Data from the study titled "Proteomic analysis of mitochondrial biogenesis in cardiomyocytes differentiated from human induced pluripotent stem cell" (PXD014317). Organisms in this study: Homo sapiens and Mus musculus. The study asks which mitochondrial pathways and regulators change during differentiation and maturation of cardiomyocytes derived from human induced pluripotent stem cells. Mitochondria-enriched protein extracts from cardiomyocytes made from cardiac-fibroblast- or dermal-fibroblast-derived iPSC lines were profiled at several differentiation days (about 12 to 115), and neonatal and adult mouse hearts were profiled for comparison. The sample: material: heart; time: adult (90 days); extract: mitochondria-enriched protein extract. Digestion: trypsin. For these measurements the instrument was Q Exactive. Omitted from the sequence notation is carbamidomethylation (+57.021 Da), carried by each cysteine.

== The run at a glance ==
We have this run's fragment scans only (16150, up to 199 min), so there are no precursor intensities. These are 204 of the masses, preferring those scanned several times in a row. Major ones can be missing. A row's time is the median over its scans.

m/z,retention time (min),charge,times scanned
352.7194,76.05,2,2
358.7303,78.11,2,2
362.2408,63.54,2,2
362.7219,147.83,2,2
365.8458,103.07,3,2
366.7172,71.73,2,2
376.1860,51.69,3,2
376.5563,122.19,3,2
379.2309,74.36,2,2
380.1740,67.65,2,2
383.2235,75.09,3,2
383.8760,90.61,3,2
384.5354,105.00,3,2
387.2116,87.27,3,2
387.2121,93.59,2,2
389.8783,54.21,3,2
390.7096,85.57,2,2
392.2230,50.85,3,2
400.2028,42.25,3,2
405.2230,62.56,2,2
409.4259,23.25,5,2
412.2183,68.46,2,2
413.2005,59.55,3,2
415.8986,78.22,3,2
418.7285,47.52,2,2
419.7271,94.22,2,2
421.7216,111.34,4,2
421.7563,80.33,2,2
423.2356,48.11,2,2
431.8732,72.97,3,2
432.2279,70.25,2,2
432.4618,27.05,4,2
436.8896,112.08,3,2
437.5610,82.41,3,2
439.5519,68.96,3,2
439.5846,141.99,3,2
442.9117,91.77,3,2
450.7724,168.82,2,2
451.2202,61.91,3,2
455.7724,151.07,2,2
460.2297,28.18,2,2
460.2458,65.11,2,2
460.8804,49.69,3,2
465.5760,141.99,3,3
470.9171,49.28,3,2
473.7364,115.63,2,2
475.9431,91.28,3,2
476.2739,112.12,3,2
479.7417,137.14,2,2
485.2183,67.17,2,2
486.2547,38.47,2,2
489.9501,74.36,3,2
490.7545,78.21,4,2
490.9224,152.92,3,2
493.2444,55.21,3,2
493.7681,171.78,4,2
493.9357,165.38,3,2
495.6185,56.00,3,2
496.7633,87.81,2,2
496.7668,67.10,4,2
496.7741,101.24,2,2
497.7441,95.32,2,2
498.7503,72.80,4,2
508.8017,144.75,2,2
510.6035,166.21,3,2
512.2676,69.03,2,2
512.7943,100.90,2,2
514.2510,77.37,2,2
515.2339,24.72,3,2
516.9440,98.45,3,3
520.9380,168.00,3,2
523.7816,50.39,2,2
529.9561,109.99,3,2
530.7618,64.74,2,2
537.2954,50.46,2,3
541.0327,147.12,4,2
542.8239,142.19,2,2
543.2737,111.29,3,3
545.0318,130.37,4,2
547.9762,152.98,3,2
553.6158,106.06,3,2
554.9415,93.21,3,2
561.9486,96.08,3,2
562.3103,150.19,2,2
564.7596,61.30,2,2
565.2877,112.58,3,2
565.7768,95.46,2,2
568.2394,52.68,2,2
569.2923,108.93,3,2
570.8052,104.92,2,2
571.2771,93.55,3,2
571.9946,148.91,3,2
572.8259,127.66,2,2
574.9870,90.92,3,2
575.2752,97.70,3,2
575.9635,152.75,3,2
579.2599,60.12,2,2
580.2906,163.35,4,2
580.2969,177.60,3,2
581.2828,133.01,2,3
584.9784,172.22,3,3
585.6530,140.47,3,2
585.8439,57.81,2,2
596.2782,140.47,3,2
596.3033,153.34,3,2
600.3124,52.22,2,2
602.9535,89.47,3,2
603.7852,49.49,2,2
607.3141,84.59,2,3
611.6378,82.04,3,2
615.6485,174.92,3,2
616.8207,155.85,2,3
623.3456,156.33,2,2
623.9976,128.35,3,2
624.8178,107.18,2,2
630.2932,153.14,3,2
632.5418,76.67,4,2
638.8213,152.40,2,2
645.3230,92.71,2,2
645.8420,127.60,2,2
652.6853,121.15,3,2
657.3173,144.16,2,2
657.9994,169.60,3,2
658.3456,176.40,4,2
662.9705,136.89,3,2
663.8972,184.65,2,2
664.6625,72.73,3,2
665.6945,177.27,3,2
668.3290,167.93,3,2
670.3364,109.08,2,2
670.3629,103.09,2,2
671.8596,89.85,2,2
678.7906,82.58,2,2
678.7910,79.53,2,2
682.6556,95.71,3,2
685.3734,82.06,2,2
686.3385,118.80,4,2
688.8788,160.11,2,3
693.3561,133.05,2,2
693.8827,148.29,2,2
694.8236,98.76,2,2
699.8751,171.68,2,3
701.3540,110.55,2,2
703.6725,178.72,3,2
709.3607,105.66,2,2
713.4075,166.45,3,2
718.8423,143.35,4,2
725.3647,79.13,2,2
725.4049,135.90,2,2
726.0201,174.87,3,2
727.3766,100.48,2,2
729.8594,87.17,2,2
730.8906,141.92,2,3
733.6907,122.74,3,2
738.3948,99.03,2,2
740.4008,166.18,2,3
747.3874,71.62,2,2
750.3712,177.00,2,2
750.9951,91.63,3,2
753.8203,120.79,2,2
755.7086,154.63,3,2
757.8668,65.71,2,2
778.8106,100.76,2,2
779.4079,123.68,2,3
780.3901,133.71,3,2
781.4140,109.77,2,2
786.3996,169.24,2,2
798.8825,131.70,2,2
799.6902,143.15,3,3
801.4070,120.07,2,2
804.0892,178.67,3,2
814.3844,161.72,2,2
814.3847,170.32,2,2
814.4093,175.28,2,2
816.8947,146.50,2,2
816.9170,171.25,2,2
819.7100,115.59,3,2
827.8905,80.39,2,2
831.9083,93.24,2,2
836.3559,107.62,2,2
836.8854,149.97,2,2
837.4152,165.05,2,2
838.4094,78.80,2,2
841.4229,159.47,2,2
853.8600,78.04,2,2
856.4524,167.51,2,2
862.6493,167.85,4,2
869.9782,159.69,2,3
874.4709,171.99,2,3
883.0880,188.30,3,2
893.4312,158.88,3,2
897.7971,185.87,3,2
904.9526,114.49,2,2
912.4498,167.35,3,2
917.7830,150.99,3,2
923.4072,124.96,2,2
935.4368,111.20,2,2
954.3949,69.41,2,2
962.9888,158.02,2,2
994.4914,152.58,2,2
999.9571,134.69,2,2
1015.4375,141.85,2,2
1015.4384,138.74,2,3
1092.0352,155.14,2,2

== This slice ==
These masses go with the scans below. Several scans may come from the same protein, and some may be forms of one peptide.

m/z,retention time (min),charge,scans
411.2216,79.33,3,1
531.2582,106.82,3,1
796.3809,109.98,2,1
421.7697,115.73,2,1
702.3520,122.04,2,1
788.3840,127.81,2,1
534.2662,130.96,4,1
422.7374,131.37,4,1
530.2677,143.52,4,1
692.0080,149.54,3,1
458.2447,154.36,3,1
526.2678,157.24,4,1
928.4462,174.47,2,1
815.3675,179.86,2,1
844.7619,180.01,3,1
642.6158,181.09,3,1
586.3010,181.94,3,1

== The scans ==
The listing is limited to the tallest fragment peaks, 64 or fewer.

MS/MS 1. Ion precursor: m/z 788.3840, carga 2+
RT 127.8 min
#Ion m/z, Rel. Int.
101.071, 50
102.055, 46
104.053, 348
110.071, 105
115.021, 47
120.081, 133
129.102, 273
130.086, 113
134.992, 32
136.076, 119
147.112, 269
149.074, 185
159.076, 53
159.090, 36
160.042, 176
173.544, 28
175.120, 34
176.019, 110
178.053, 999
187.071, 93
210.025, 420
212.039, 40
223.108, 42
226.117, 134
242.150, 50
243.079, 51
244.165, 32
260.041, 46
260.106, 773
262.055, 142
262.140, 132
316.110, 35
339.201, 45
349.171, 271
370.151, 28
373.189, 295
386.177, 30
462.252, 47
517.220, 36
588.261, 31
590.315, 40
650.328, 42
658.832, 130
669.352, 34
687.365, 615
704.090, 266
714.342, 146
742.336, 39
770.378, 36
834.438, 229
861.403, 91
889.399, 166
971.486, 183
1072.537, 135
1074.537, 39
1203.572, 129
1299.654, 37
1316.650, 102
Interpretation: MQIMTHFPGAISDK, probability 0.99
Source protein: D-beta-hydroxybutyrate dehydrogenase, mitochondrial (Bdh1, Q80XN0)
Annotation: imm. Q = 101.07, imm. M = 104.05, imm. H = 110.07, imm. F = 120.08, y1-H2O = 129.10, y1-NH3 = 130.09, y1 = 147.11, internal PGA = 226.12, internal QI = 242.15, b2-NH3 = 243.08, b2 = 260.11, y2 = 262.14, internal PGAI = 339.20, y3 = 349.17, internal MTH = 370.15, b3 = 373.19, y4 = 462.25, internal MTHF = 517.22, b5-NH3 = 588.26, y6 = 590.32, y12-NH3++ = 650.33, y12++ = 658.83, y7-H2O = 669.35, y7 = 687.37, y13-NH3++ = 714.34, b6 = 742.34, y8 = 834.44, a7 = 861.40, b7 = 889.40, y9 = 971.49, y10 = 1072.54, y11 = 1203.57, y12-NH3 = 1299.65, y12 = 1316.65

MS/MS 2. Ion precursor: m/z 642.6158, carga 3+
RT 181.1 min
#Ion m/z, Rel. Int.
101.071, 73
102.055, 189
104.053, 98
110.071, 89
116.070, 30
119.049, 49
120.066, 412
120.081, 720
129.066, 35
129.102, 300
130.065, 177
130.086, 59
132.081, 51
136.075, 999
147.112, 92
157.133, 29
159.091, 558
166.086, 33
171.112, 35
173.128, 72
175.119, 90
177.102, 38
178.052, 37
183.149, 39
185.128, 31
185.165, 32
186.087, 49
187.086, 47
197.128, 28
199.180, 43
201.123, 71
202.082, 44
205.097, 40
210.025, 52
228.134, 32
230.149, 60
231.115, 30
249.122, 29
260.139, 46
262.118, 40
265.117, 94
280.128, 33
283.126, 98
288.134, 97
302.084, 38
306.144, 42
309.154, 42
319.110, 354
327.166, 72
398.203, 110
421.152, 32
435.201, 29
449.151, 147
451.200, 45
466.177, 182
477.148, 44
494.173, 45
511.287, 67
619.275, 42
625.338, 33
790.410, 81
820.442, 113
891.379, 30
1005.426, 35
Interpretation: TKEEMSNANFGFTWYT, probability 0.90
Source protein: NADH dehydrogenase [ubiquinone] 1 alpha subcomplex subunit 13 (Ndufa13, Q9ERS2)
Annotation: y1-H2O = 102.06, imm. M = 104.05, y1 = 120.07, imm. F = 120.08, imm. Y = 136.08, imm. W = 159.09, internal FG-CO = 177.10, internal NA = 186.09, internal SN = 202.08, internal FG = 205.10, b2 = 230.15, internal FT = 249.12, internal TW-CO = 260.14, internal NF = 262.12, y2-H2O = 265.12, y2 = 283.13, internal TW = 288.13, internal GFT = 306.14, internal FTW = 435.20, y3-H2O = 451.20, b5 = 619.28, b8 = 891.38, b9 = 1005.43

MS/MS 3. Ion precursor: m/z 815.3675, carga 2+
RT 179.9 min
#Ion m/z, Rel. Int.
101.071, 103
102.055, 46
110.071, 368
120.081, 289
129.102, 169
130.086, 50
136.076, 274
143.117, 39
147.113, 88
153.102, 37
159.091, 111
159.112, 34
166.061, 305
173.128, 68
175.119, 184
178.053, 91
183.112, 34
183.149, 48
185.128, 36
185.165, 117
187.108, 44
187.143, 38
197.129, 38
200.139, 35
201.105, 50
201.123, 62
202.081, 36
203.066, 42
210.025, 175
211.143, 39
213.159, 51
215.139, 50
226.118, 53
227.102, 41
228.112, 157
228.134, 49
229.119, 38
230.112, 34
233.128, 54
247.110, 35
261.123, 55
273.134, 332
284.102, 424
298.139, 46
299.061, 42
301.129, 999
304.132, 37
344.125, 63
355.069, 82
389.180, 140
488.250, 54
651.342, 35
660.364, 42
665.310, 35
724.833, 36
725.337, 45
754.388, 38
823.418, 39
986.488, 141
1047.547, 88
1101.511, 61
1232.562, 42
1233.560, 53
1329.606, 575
Interpretation: YHPMDYYWWLR, probability 0.99
Source protein: D-beta-hydroxybutyrate dehydrogenase, mitochondrial (Bdh1, Q80XN0)
Annotation: imm. H = 110.07, imm. Y = 136.08, imm. W = 159.09, y1 = 175.12, a2 = 273.13, b2 = 301.13, internal PMD = 344.13, y4 = 660.36, y9++ = 665.31, y10-H2O++ = 724.83, y10-H2O++ iso1 = 725.34, y5 = 823.42, y6 = 986.49, y7 = 1101.51, y8 = 1232.56, y8 iso1 = 1233.56, y9 = 1329.61

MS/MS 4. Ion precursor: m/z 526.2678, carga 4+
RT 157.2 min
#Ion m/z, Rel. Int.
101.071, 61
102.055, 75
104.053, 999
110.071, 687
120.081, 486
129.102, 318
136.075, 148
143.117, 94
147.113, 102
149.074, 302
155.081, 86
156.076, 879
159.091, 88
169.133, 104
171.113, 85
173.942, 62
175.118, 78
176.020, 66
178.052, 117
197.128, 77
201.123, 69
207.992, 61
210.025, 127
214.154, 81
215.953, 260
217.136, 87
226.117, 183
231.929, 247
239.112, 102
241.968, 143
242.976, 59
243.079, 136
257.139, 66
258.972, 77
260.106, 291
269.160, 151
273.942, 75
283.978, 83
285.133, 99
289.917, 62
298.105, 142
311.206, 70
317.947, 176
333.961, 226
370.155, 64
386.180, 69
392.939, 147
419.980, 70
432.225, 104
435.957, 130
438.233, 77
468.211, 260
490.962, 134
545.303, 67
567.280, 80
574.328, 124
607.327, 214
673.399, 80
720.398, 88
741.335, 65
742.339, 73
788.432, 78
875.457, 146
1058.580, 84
Relative to scan 1, this peptide measures about 526.29 Da heavier. Recurring here: scan 1's b2 and b6. Moved by the same mass: that scan's y1 to 673.40 (y5 here), y2 to 788.43 (y6 here), y3 to 875.46 (y7 here).
Interpretation: MQIMTHFPGAISDKIYIH, probability 0.99
Source protein: D-beta-hydroxybutyrate dehydrogenase, mitochondrial (Bdh1, Q80XN0)
Annotation: imm. Q = 101.07, imm. M = 104.05, imm. H = 110.07, imm. F = 120.08, imm. Y = 136.08, internal PG = 155.08, y1 = 156.08, internal IS = 201.12, internal PGA = 226.12, internal TH = 239.11, b2-NH3 = 243.08, internal HF-CO = 257.14, b2 = 260.11, y2 = 269.16, internal HF = 285.13, internal MTH = 370.16, internal THF = 386.18, y3 = 432.23, y7++ = 438.23, y4 = 545.30, y11++ = 607.33, y5 = 673.40, b6 = 742.34, y6 = 788.43, y7 = 875.46

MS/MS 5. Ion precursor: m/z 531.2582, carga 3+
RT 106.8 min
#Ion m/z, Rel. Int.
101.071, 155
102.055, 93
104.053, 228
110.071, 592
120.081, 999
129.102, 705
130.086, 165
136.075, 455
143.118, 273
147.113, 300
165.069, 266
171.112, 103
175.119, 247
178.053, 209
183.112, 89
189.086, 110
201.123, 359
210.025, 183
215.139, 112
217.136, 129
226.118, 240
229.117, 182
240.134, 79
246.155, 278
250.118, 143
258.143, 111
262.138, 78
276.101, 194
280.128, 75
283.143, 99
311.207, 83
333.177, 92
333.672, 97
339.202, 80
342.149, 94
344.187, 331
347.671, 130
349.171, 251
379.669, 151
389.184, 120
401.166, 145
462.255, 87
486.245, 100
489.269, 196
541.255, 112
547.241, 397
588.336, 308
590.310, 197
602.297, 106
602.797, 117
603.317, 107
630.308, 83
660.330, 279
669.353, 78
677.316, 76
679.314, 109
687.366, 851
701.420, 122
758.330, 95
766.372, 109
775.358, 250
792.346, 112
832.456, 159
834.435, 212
Relative to scan 1, this peptide measures about 16.00 Da heavier. Shared peaks include scan 1's y1, y2, y3, y4, y6, y7 and y8. Shifted by that mass: that scan's b2 to 276.10, b3 to 389.18, b6 to 758.33.
Interpretation: M(ox)QIMTHFPGAISDK, probability 0.99
Source protein: D-beta-hydroxybutyrate dehydrogenase, mitochondrial (Bdh1, Q80XN0)
Annotation: imm. Q = 101.07, imm. M = 104.05, imm. H = 110.07, imm. F = 120.08, y1-H2O = 129.10, y1-NH3 = 130.09, y1 = 147.11, internal IS-H2O = 183.11, internal IS = 201.12, internal PGA = 226.12, y5-H2O++ = 258.14, y2 = 262.14, b2 = 276.10, internal PGAI = 339.20, y7++ = 344.19, y3 = 349.17, b6++ = 379.67, b3 = 389.18, y4 = 462.26, y9++ = 486.25, y6 = 590.31, y11++ = 602.30, y11++ iso1 = 602.80, y7-H2O = 669.35, y7 = 687.37, b6 = 758.33, y8 = 834.44

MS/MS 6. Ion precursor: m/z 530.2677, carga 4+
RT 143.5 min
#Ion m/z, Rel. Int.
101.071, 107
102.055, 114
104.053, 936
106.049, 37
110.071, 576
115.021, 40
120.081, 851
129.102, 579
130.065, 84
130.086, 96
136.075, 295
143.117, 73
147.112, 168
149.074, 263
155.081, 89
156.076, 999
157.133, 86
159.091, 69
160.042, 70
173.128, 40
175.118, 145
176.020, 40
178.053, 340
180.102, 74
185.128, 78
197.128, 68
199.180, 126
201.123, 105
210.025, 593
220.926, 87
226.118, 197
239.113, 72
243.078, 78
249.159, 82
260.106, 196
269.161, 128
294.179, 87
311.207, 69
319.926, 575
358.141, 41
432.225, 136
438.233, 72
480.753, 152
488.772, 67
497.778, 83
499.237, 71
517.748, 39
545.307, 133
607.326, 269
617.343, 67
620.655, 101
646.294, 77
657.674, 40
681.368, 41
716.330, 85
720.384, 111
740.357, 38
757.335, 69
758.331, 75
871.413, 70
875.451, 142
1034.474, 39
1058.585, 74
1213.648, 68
Relative to scan 4, the neutral mass is about 16.00 Da heavier. Shared peaks include that scan's b2, y1, y2, y3, y4, y7, y7++ and y11++. Shifted by that mass: scan 4's b6 to 758.33.
Interpretation: MQIM(ox)THFPGAISDKIYIH, probability 0.90
Source protein: D-beta-hydroxybutyrate dehydrogenase, mitochondrial (Bdh1, Q80XN0)
Annotation: imm. Q = 101.07, imm. M = 104.05, imm. H = 110.07, imm. F = 120.08, imm. Y = 136.08, internal PG = 155.08, y1 = 156.08, internal AI-CO = 157.13, internal IS-CO = 173.13, internal AI = 185.13, internal IS = 201.12, internal PGA = 226.12, internal TH = 239.11, b2-NH3 = 243.08, b2 = 260.11, y2 = 269.16, y3 = 432.23, y7++ = 438.23, y4 = 545.31, y11++ = 607.33, b6 = 758.33, y7 = 875.45, y11 = 1213.65

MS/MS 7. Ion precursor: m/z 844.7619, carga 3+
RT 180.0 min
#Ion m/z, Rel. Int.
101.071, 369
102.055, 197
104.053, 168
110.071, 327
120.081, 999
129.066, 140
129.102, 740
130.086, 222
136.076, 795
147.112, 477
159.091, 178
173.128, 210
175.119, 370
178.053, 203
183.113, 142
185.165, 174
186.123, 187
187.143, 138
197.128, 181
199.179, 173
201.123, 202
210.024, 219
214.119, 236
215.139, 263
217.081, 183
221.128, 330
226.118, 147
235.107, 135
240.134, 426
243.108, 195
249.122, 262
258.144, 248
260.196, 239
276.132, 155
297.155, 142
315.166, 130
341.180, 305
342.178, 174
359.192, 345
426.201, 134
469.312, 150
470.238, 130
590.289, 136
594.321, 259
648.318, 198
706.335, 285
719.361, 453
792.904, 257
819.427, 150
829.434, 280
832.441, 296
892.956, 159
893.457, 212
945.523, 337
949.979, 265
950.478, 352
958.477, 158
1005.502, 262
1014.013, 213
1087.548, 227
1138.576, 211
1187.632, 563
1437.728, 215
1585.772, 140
Interpretation: GSITFQNVTFSYPCRPGFNVLK, probability 0.90
Source protein: Mitochondrial potassium channel ATP-binding subunit (Abcb8, Q9CXJ4)
Annotation: imm. Q = 101.07, imm. F = 120.08, y1-H2O = 129.10, y1-NH3 = 130.09, imm. Y = 136.08, y1 = 147.11, internal SI-CO = 173.13, internal SI-H2O = 183.11, internal NV-CO = 186.12, internal IT-CO = 187.14, internal IT-H2O = 197.13, internal SI = 201.12, internal NV = 214.12, internal IT = 215.14, internal TF-CO = 221.13, internal FS = 235.11, b3-H2O = 240.13, internal QN = 243.11, internal TF = 249.12, b3 = 258.14, y2 = 260.20, internal FQ = 276.13, internal NVT-H2O = 297.16, internal NVT = 315.17, b4-H2O = 341.18, internal QNV = 342.18, b4 = 359.19, y10++ = 594.32, y12++ = 719.36, y13++ = 792.90, y15++ = 892.96, y15++ iso1 = 893.46, y16++ = 949.98, y16++ iso1 = 950.48, y17-NH3++ = 1005.50, y17++ = 1014.01, y18++ = 1087.55, y10 = 1187.63, y12 = 1437.73

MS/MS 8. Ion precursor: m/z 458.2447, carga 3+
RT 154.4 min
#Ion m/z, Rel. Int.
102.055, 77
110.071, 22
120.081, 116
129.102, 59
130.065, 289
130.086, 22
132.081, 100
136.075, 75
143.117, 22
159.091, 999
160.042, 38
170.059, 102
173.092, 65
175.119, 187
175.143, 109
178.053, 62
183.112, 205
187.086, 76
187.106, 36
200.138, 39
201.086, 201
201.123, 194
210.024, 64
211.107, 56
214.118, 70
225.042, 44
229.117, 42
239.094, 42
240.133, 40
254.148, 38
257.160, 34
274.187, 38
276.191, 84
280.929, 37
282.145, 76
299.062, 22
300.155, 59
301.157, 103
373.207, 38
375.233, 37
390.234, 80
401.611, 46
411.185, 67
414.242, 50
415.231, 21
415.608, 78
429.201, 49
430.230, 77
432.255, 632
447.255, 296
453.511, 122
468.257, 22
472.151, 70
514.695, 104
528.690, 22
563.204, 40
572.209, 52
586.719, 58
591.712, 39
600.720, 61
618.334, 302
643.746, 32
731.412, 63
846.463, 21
Interpretation: EVAEVNLWGTVR, probability 0.99
Source protein: D-beta-hydroxybutyrate dehydrogenase, mitochondrial (Bdh1, Q80XN0)
Annotation: a1 = 102.06, imm. W = 159.09, internal AE-CO = 173.09, y1 = 175.12, internal AE = 201.09, a2 = 201.12, b2-H2O = 211.11, internal VN = 214.12, b2 = 229.12, y2-NH3 = 257.16, y2 = 274.19, b3-H2O = 282.15, b3 = 300.16, y5-NH3++ = 301.16, y3 = 375.23, b4-H2O = 411.19, y4-H2O = 414.24, y4-NH3 = 415.23, b4 = 429.20, y4 = 432.26, y5 = 618.33, y6 = 731.41

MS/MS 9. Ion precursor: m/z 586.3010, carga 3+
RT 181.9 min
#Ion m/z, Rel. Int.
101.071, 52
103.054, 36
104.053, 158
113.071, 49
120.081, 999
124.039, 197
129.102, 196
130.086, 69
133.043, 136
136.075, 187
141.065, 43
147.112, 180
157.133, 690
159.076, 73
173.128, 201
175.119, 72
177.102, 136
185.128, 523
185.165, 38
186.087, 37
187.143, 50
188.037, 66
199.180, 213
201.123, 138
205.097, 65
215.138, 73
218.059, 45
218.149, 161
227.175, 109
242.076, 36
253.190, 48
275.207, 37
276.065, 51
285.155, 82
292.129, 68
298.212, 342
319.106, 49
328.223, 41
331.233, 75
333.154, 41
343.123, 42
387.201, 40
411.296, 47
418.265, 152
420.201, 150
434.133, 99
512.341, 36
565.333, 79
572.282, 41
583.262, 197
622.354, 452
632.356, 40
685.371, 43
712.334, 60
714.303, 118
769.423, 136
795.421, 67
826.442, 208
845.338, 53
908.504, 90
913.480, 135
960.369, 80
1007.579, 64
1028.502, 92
Interpretation: AILITGCDSGFGFSLAK, probability 0.99
Source protein: D-beta-hydroxybutyrate dehydrogenase, mitochondrial (Bdh1, Q80XN0)
Annotation: imm. F = 120.08, y1-H2O = 129.10, y1-NH3 = 130.09, imm. C(cam) = 133.04, internal TG-H2O = 141.07, y1 = 147.11, a2 = 157.13, internal TG = 159.08, internal GF-CO = 177.10, b2 = 185.13, internal IT-CO = 187.14, internal IL-CO = 199.18, y2-NH3 = 201.12, internal GF = 205.10, internal IT = 215.14, internal GC = 218.06, y2 = 218.15, internal IL = 227.18, internal CD = 276.07, internal SGF = 292.13, b3 = 298.21, internal LIT = 328.22, y3 = 331.23, b4 = 411.30, y4 = 418.27, internal TGCD = 434.13, b5 = 512.34, y5 = 565.33, y6 = 622.35, y7 = 769.42, y8 = 826.44, y9 = 913.48, y10 = 1028.50
Probable co-eluting peptide: GM(ox)GGAFVLVLYDEIKK, charge 3, m/z 585.98; its peaks: y2 = 275.21, b4 = 319.11, y5 = 632.36, y6 = 795.42, y7 = 908.50, y8 = 1007.58

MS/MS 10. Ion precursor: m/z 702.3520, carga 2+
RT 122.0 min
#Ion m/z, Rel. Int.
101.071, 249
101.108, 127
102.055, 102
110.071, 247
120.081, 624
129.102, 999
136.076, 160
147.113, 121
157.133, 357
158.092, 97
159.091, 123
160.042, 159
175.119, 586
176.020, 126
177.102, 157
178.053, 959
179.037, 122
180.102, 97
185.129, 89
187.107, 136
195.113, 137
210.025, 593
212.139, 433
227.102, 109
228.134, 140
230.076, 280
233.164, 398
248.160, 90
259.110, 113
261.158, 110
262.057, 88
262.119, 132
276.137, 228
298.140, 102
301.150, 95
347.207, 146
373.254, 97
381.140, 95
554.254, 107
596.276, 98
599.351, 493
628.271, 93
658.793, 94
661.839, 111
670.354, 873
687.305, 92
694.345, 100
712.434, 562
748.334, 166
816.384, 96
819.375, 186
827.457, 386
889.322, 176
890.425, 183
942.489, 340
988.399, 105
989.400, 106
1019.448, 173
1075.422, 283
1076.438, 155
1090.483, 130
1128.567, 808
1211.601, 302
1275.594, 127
Interpretation: KM(ox)WDDLPEVVR, probability 0.99
Source protein: D-beta-hydroxybutyrate dehydrogenase, mitochondrial (Bdh1, Q80XN0)
Annotation: a1 = 101.11, imm. E = 102.06, y1-NH3 = 158.09, imm. W = 159.09, y1 = 175.12, b2-CH4SO = 212.14, b2-NH3 = 259.11, b2 = 276.14, y3 = 373.25, y5 = 599.35, b5-CH4SO = 628.27, precursor-CH4SO++ = 670.35, y6 = 712.43, y7 = 827.46, y8 = 942.49, y9 = 1128.57, y10-CH4SO = 1211.60, y10 = 1275.59

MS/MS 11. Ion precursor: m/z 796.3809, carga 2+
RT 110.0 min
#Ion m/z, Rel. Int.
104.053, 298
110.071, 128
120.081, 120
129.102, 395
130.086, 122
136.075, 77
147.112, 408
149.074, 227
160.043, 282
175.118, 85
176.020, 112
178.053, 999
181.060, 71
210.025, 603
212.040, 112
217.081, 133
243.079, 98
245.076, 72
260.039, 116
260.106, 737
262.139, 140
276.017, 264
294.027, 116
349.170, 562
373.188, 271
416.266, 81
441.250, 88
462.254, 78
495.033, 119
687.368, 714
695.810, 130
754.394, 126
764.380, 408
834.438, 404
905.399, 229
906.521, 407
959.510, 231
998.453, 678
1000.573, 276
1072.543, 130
Same neutral mass as scan 5, at another charge, but 3 min later. A modification may sit on another residue here, which would move the fragments between the two sites. Recurring here: that scan's y1, y2, y3, y4, y7 and y8.
Interpretation: MQIM(ox)THFPGAISDK, probability 0.99
Source protein: D-beta-hydroxybutyrate dehydrogenase, mitochondrial (Bdh1, Q80XN0)
Annotation: imm. M = 104.05, imm. H = 110.07, imm. F = 120.08, y1-H2O = 129.10, y1-NH3 = 130.09, y1 = 147.11, b2-NH3 = 243.08, b2 = 260.11, y2 = 262.14, y3 = 349.17, b3 = 373.19, y4 = 462.25, y7 = 687.37, precursor-CH4SO++ = 764.38, y8 = 834.44, b7 = 905.40, y10 = 1072.54

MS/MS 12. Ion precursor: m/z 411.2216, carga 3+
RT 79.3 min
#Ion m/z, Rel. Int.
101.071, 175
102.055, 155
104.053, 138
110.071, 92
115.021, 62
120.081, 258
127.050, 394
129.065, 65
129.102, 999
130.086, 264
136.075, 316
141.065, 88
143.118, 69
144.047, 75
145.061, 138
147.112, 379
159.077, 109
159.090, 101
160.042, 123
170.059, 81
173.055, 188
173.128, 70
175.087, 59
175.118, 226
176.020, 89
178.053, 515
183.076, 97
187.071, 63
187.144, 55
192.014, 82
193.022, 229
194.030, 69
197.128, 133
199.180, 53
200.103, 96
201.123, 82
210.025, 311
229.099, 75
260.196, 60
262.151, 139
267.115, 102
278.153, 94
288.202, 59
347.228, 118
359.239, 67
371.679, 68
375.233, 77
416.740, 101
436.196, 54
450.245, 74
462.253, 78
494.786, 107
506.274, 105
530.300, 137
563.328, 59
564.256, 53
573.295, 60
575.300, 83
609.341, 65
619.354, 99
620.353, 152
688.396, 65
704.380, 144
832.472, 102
Interpretation: GDAGVKELDSLK, probability 0.99
Source protein: D-beta-hydroxybutyrate dehydrogenase, mitochondrial (Bdh1, Q80XN0)
Annotation: imm. E = 102.06, y1-H2O = 129.10, y1-NH3 = 130.09, a2 = 145.06, y1 = 147.11, b2 = 173.06, y2 = 260.20, y3 = 347.23, y7++ = 416.74, y4 = 462.25, y9++ = 494.79, y10++ = 530.30, y6 = 704.38, y7 = 832.47

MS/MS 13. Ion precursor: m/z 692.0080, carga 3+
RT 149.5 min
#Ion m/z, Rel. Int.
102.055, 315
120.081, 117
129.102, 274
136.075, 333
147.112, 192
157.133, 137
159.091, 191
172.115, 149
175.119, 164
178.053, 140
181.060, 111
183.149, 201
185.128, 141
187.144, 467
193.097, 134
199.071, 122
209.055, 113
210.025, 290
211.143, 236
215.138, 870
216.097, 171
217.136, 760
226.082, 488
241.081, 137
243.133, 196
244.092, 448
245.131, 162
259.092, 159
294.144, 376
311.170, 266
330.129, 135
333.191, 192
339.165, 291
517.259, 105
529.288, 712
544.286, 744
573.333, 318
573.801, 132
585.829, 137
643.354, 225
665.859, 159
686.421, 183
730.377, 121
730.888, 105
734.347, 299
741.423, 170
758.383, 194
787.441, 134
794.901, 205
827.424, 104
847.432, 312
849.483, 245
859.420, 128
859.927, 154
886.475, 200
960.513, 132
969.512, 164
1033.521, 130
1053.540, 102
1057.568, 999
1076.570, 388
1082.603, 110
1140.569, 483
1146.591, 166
Interpretation: ENLEEEAIIM(ox)KDVPNWK, probability 0.99
Source protein: NADH dehydrogenase [ubiquinone] 1 alpha subcomplex subunit 13 (Ndufa13, Q9ERS2)
Annotation: a1 = 102.06, y1-H2O = 129.10, y1 = 147.11, imm. W = 159.09, a2 = 216.10, b2-H2O = 226.08, b2 = 244.09, internal VPN = 311.17, internal EEA = 330.13, y2 = 333.19, b3-H2O = 339.17, y8++ = 517.26, y4 = 544.29, y9++ = 573.80, y5 = 643.35, y11++ = 665.86, y12++ = 730.38, y6 = 758.38, y13++ = 794.90, y14-CH4SO++ = 827.42, y14++ = 859.42, y14++ iso1 = 859.93, y7 = 886.48, y8-CH4SO = 969.51, y9-CH4SO = 1082.60, y9 = 1146.59

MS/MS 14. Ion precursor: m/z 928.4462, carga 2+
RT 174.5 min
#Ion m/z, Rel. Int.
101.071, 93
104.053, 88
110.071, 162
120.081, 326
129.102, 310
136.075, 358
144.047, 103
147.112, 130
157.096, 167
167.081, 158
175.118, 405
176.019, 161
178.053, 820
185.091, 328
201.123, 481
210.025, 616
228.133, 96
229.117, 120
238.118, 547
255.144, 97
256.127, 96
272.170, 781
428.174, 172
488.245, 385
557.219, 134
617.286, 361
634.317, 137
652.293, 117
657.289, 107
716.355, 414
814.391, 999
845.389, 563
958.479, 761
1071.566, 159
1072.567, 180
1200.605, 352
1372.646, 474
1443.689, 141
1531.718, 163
Interpretation: DLPSAGDEILEVESEPR, probability 0.99
Source protein: Translation initiation factor IF-2, mitochondrial (Mtif2, Q91YJ5)
Annotation: internal PS-CO = 157.10, internal PS-H2O = 167.08, y1 = 175.12, internal PS = 185.09, a2 = 201.12, b2 = 229.12, internal PSA-H2O = 238.12, y2-NH3 = 255.14, internal PSA = 256.13, y2 = 272.17, internal PSAGD = 428.17, y4 = 488.25, internal PSAGDE = 557.22, y5 = 617.29, y6 = 716.36, y15++ = 814.39, y7 = 845.39, y8 = 958.48, y9 = 1071.57, y9 iso1 = 1072.57, y10 = 1200.61, y12 = 1372.65, y13 = 1443.69

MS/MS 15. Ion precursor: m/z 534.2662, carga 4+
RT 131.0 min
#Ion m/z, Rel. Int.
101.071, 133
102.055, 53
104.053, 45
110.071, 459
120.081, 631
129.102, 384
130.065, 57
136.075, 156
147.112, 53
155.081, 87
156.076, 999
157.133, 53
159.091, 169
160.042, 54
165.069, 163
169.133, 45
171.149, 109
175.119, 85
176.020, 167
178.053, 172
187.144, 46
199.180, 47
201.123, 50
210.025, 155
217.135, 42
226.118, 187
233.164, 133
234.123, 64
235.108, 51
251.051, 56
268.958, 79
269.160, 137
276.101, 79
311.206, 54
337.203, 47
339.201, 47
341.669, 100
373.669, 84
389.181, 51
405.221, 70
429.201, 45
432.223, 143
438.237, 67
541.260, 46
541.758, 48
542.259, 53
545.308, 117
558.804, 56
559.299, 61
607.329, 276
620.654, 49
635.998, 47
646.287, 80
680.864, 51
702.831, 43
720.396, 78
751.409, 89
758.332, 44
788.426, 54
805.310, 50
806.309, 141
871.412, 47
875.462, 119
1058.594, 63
Against scan 6, this peptide measures about 15.99 Da heavier. Shared peaks include scan 6's y1, y2, y3, y4, y7, y7++ and y11++. Moved by the same mass: scan 6's b2 to 276.10.
Interpretation: M(ox)QIM(ox)THFPGAISDKIYIH, probability 0.99
Source protein: D-beta-hydroxybutyrate dehydrogenase, mitochondrial (Bdh1, Q80XN0)
Annotation: imm. Q = 101.07, imm. M = 104.05, imm. H = 110.07, imm. F = 120.08, imm. Y = 136.08, internal PG = 155.08, y1 = 156.08, internal IS = 201.12, internal PGA = 226.12, y2 = 269.16, b2 = 276.10, y5++ = 337.20, internal PGAI = 339.20, b3 = 389.18, y11+++ = 405.22, y3 = 432.22, y7++ = 438.24, internal PGAISD = 541.26, y4 = 545.31, y10++ = 558.80, y11++ = 607.33, y12++ = 680.86, y6 = 788.43, y7 = 875.46

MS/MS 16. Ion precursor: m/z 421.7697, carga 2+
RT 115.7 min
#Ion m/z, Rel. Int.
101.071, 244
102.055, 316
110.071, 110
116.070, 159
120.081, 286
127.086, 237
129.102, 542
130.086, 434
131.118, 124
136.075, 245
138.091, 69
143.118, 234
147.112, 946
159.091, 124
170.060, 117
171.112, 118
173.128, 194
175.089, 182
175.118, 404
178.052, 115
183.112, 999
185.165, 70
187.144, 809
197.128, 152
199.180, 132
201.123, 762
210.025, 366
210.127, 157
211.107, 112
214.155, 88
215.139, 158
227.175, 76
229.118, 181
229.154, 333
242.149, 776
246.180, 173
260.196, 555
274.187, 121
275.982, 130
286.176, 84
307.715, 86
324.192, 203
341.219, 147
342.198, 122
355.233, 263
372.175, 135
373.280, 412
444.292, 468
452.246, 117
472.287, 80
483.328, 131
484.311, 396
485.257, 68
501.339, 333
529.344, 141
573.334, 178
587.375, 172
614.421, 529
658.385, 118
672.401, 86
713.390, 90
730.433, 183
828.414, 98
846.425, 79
Interpretation: EVLQILK, probability 0.75; else none of these, probability 0.25
Source protein: m-AAA protease-interacting protein 1, mitochondrial (Maip1, Q8BHE8) (or a close relative), if the peptide is right
Annotation: imm. Q = 101.07, a1 = 102.06, y1-H2O = 129.10, y1-NH3 = 130.09, y1 = 147.11, a2 = 201.12, b2-H2O = 211.11, b2 = 229.12, y2 = 260.20, y5++ = 307.72, b3-H2O = 324.19, internal VLQ = 341.22, b3 = 342.20, internal LQI = 355.23, y3 = 373.28, b4-H2O = 452.25, y4-H2O = 483.33, y4-NH3 = 484.31, y4 = 501.34, y5 = 614.42

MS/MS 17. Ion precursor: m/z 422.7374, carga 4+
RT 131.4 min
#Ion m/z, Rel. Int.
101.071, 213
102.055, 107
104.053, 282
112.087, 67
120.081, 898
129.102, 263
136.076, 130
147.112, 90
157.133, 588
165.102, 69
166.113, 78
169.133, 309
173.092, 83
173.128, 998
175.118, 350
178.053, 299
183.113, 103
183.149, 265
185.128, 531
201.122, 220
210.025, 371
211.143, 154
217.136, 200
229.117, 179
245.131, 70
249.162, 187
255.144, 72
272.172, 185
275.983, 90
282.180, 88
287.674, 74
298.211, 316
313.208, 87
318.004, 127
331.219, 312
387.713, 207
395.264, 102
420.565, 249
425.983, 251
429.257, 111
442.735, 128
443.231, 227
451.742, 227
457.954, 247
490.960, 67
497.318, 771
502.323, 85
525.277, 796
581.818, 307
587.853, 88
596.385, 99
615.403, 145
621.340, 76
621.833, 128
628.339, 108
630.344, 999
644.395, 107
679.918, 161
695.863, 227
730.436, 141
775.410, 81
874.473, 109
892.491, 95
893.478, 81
Interpretation: IALMPLFQAEKDRR, probability 0.99
Source protein: NADH dehydrogenase [ubiquinone] 1 alpha subcomplex subunit 13 (Ndufa13, Q9ERS2)
Annotation: imm. Q = 101.07, imm. E = 102.06, imm. M = 104.05, imm. R-NH3 = 112.09, imm. F = 120.08, a2 = 157.13, y2++ = 166.11, y1 = 175.12, internal PL-CO = 183.15, b2 = 185.13, internal PL = 211.14, internal LM-CO = 217.14, internal LM = 245.13, y4++ = 287.67, b3 = 298.21, y2-H2O = 313.21, y2 = 331.22, y6++ = 387.71, y10+++ = 420.57, y7-H2O++ = 442.74, y7-NH3++ = 443.23, y7++ = 451.74, y8++ = 525.28, y9++ = 581.82, y10-H2O++ = 621.34, y10-NH3++ = 621.83, y10++ = 630.34, y11++ = 695.86

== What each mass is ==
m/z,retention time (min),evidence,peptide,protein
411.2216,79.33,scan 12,GDAGVKELDSLK,Bdh1
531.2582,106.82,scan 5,M(ox)QIMTHFPGAISDK,Bdh1
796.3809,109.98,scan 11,MQIM(ox)THFPGAISDK,Bdh1
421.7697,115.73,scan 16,EVLQILK (uncertain),"Maip1 (or a close relative), if the peptide is right"
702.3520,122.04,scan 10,KM(ox)WDDLPEVVR,Bdh1
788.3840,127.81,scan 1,MQIMTHFPGAISDK,Bdh1
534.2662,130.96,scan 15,M(ox)QIM(ox)THFPGAISDKIYIH,Bdh1
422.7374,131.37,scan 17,IALMPLFQAEKDRR,Ndufa13
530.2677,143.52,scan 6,MQIM(ox)THFPGAISDKIYIH,Bdh1
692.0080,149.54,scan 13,ENLEEEAIIM(ox)KDVPNWK,Ndufa13
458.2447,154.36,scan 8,EVAEVNLWGTVR,Bdh1
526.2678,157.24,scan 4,MQIMTHFPGAISDKIYIH,Bdh1
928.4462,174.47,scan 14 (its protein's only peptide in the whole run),DLPSAGDEILEVESEPR,Mtif2 (rests on one peptide)
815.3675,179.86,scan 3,YHPMDYYWWLR,Bdh1
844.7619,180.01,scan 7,GSITFQNVTFSYPCRPGFNVLK,Abcb8
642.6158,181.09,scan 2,TKEEMSNANFGFTWYT,Ndufa13
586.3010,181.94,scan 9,AILITGCDSGFGFSLAK,Bdh1

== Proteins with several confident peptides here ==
- Scans 1, 3, 4, 5, 6, 8, 9, 10, 11, 12 and 15: 7 peptides of D-beta-hydroxybutyrate dehydrogenase, mitochondrial (Bdh1, Q80XN0). These scans cover residues 57-73, 92-103, 163-174, 259-269 and 315-343 of its 343 residues.
- Scans 2, 13 and 17: 3 peptides of NADH dehydrogenase [ubiquinone] 1 alpha subcomplex subunit 13 (Ndufa13, Q9ERS2). These scans cover residues 69-82, 89-105 and 129-144 of its 144 residues.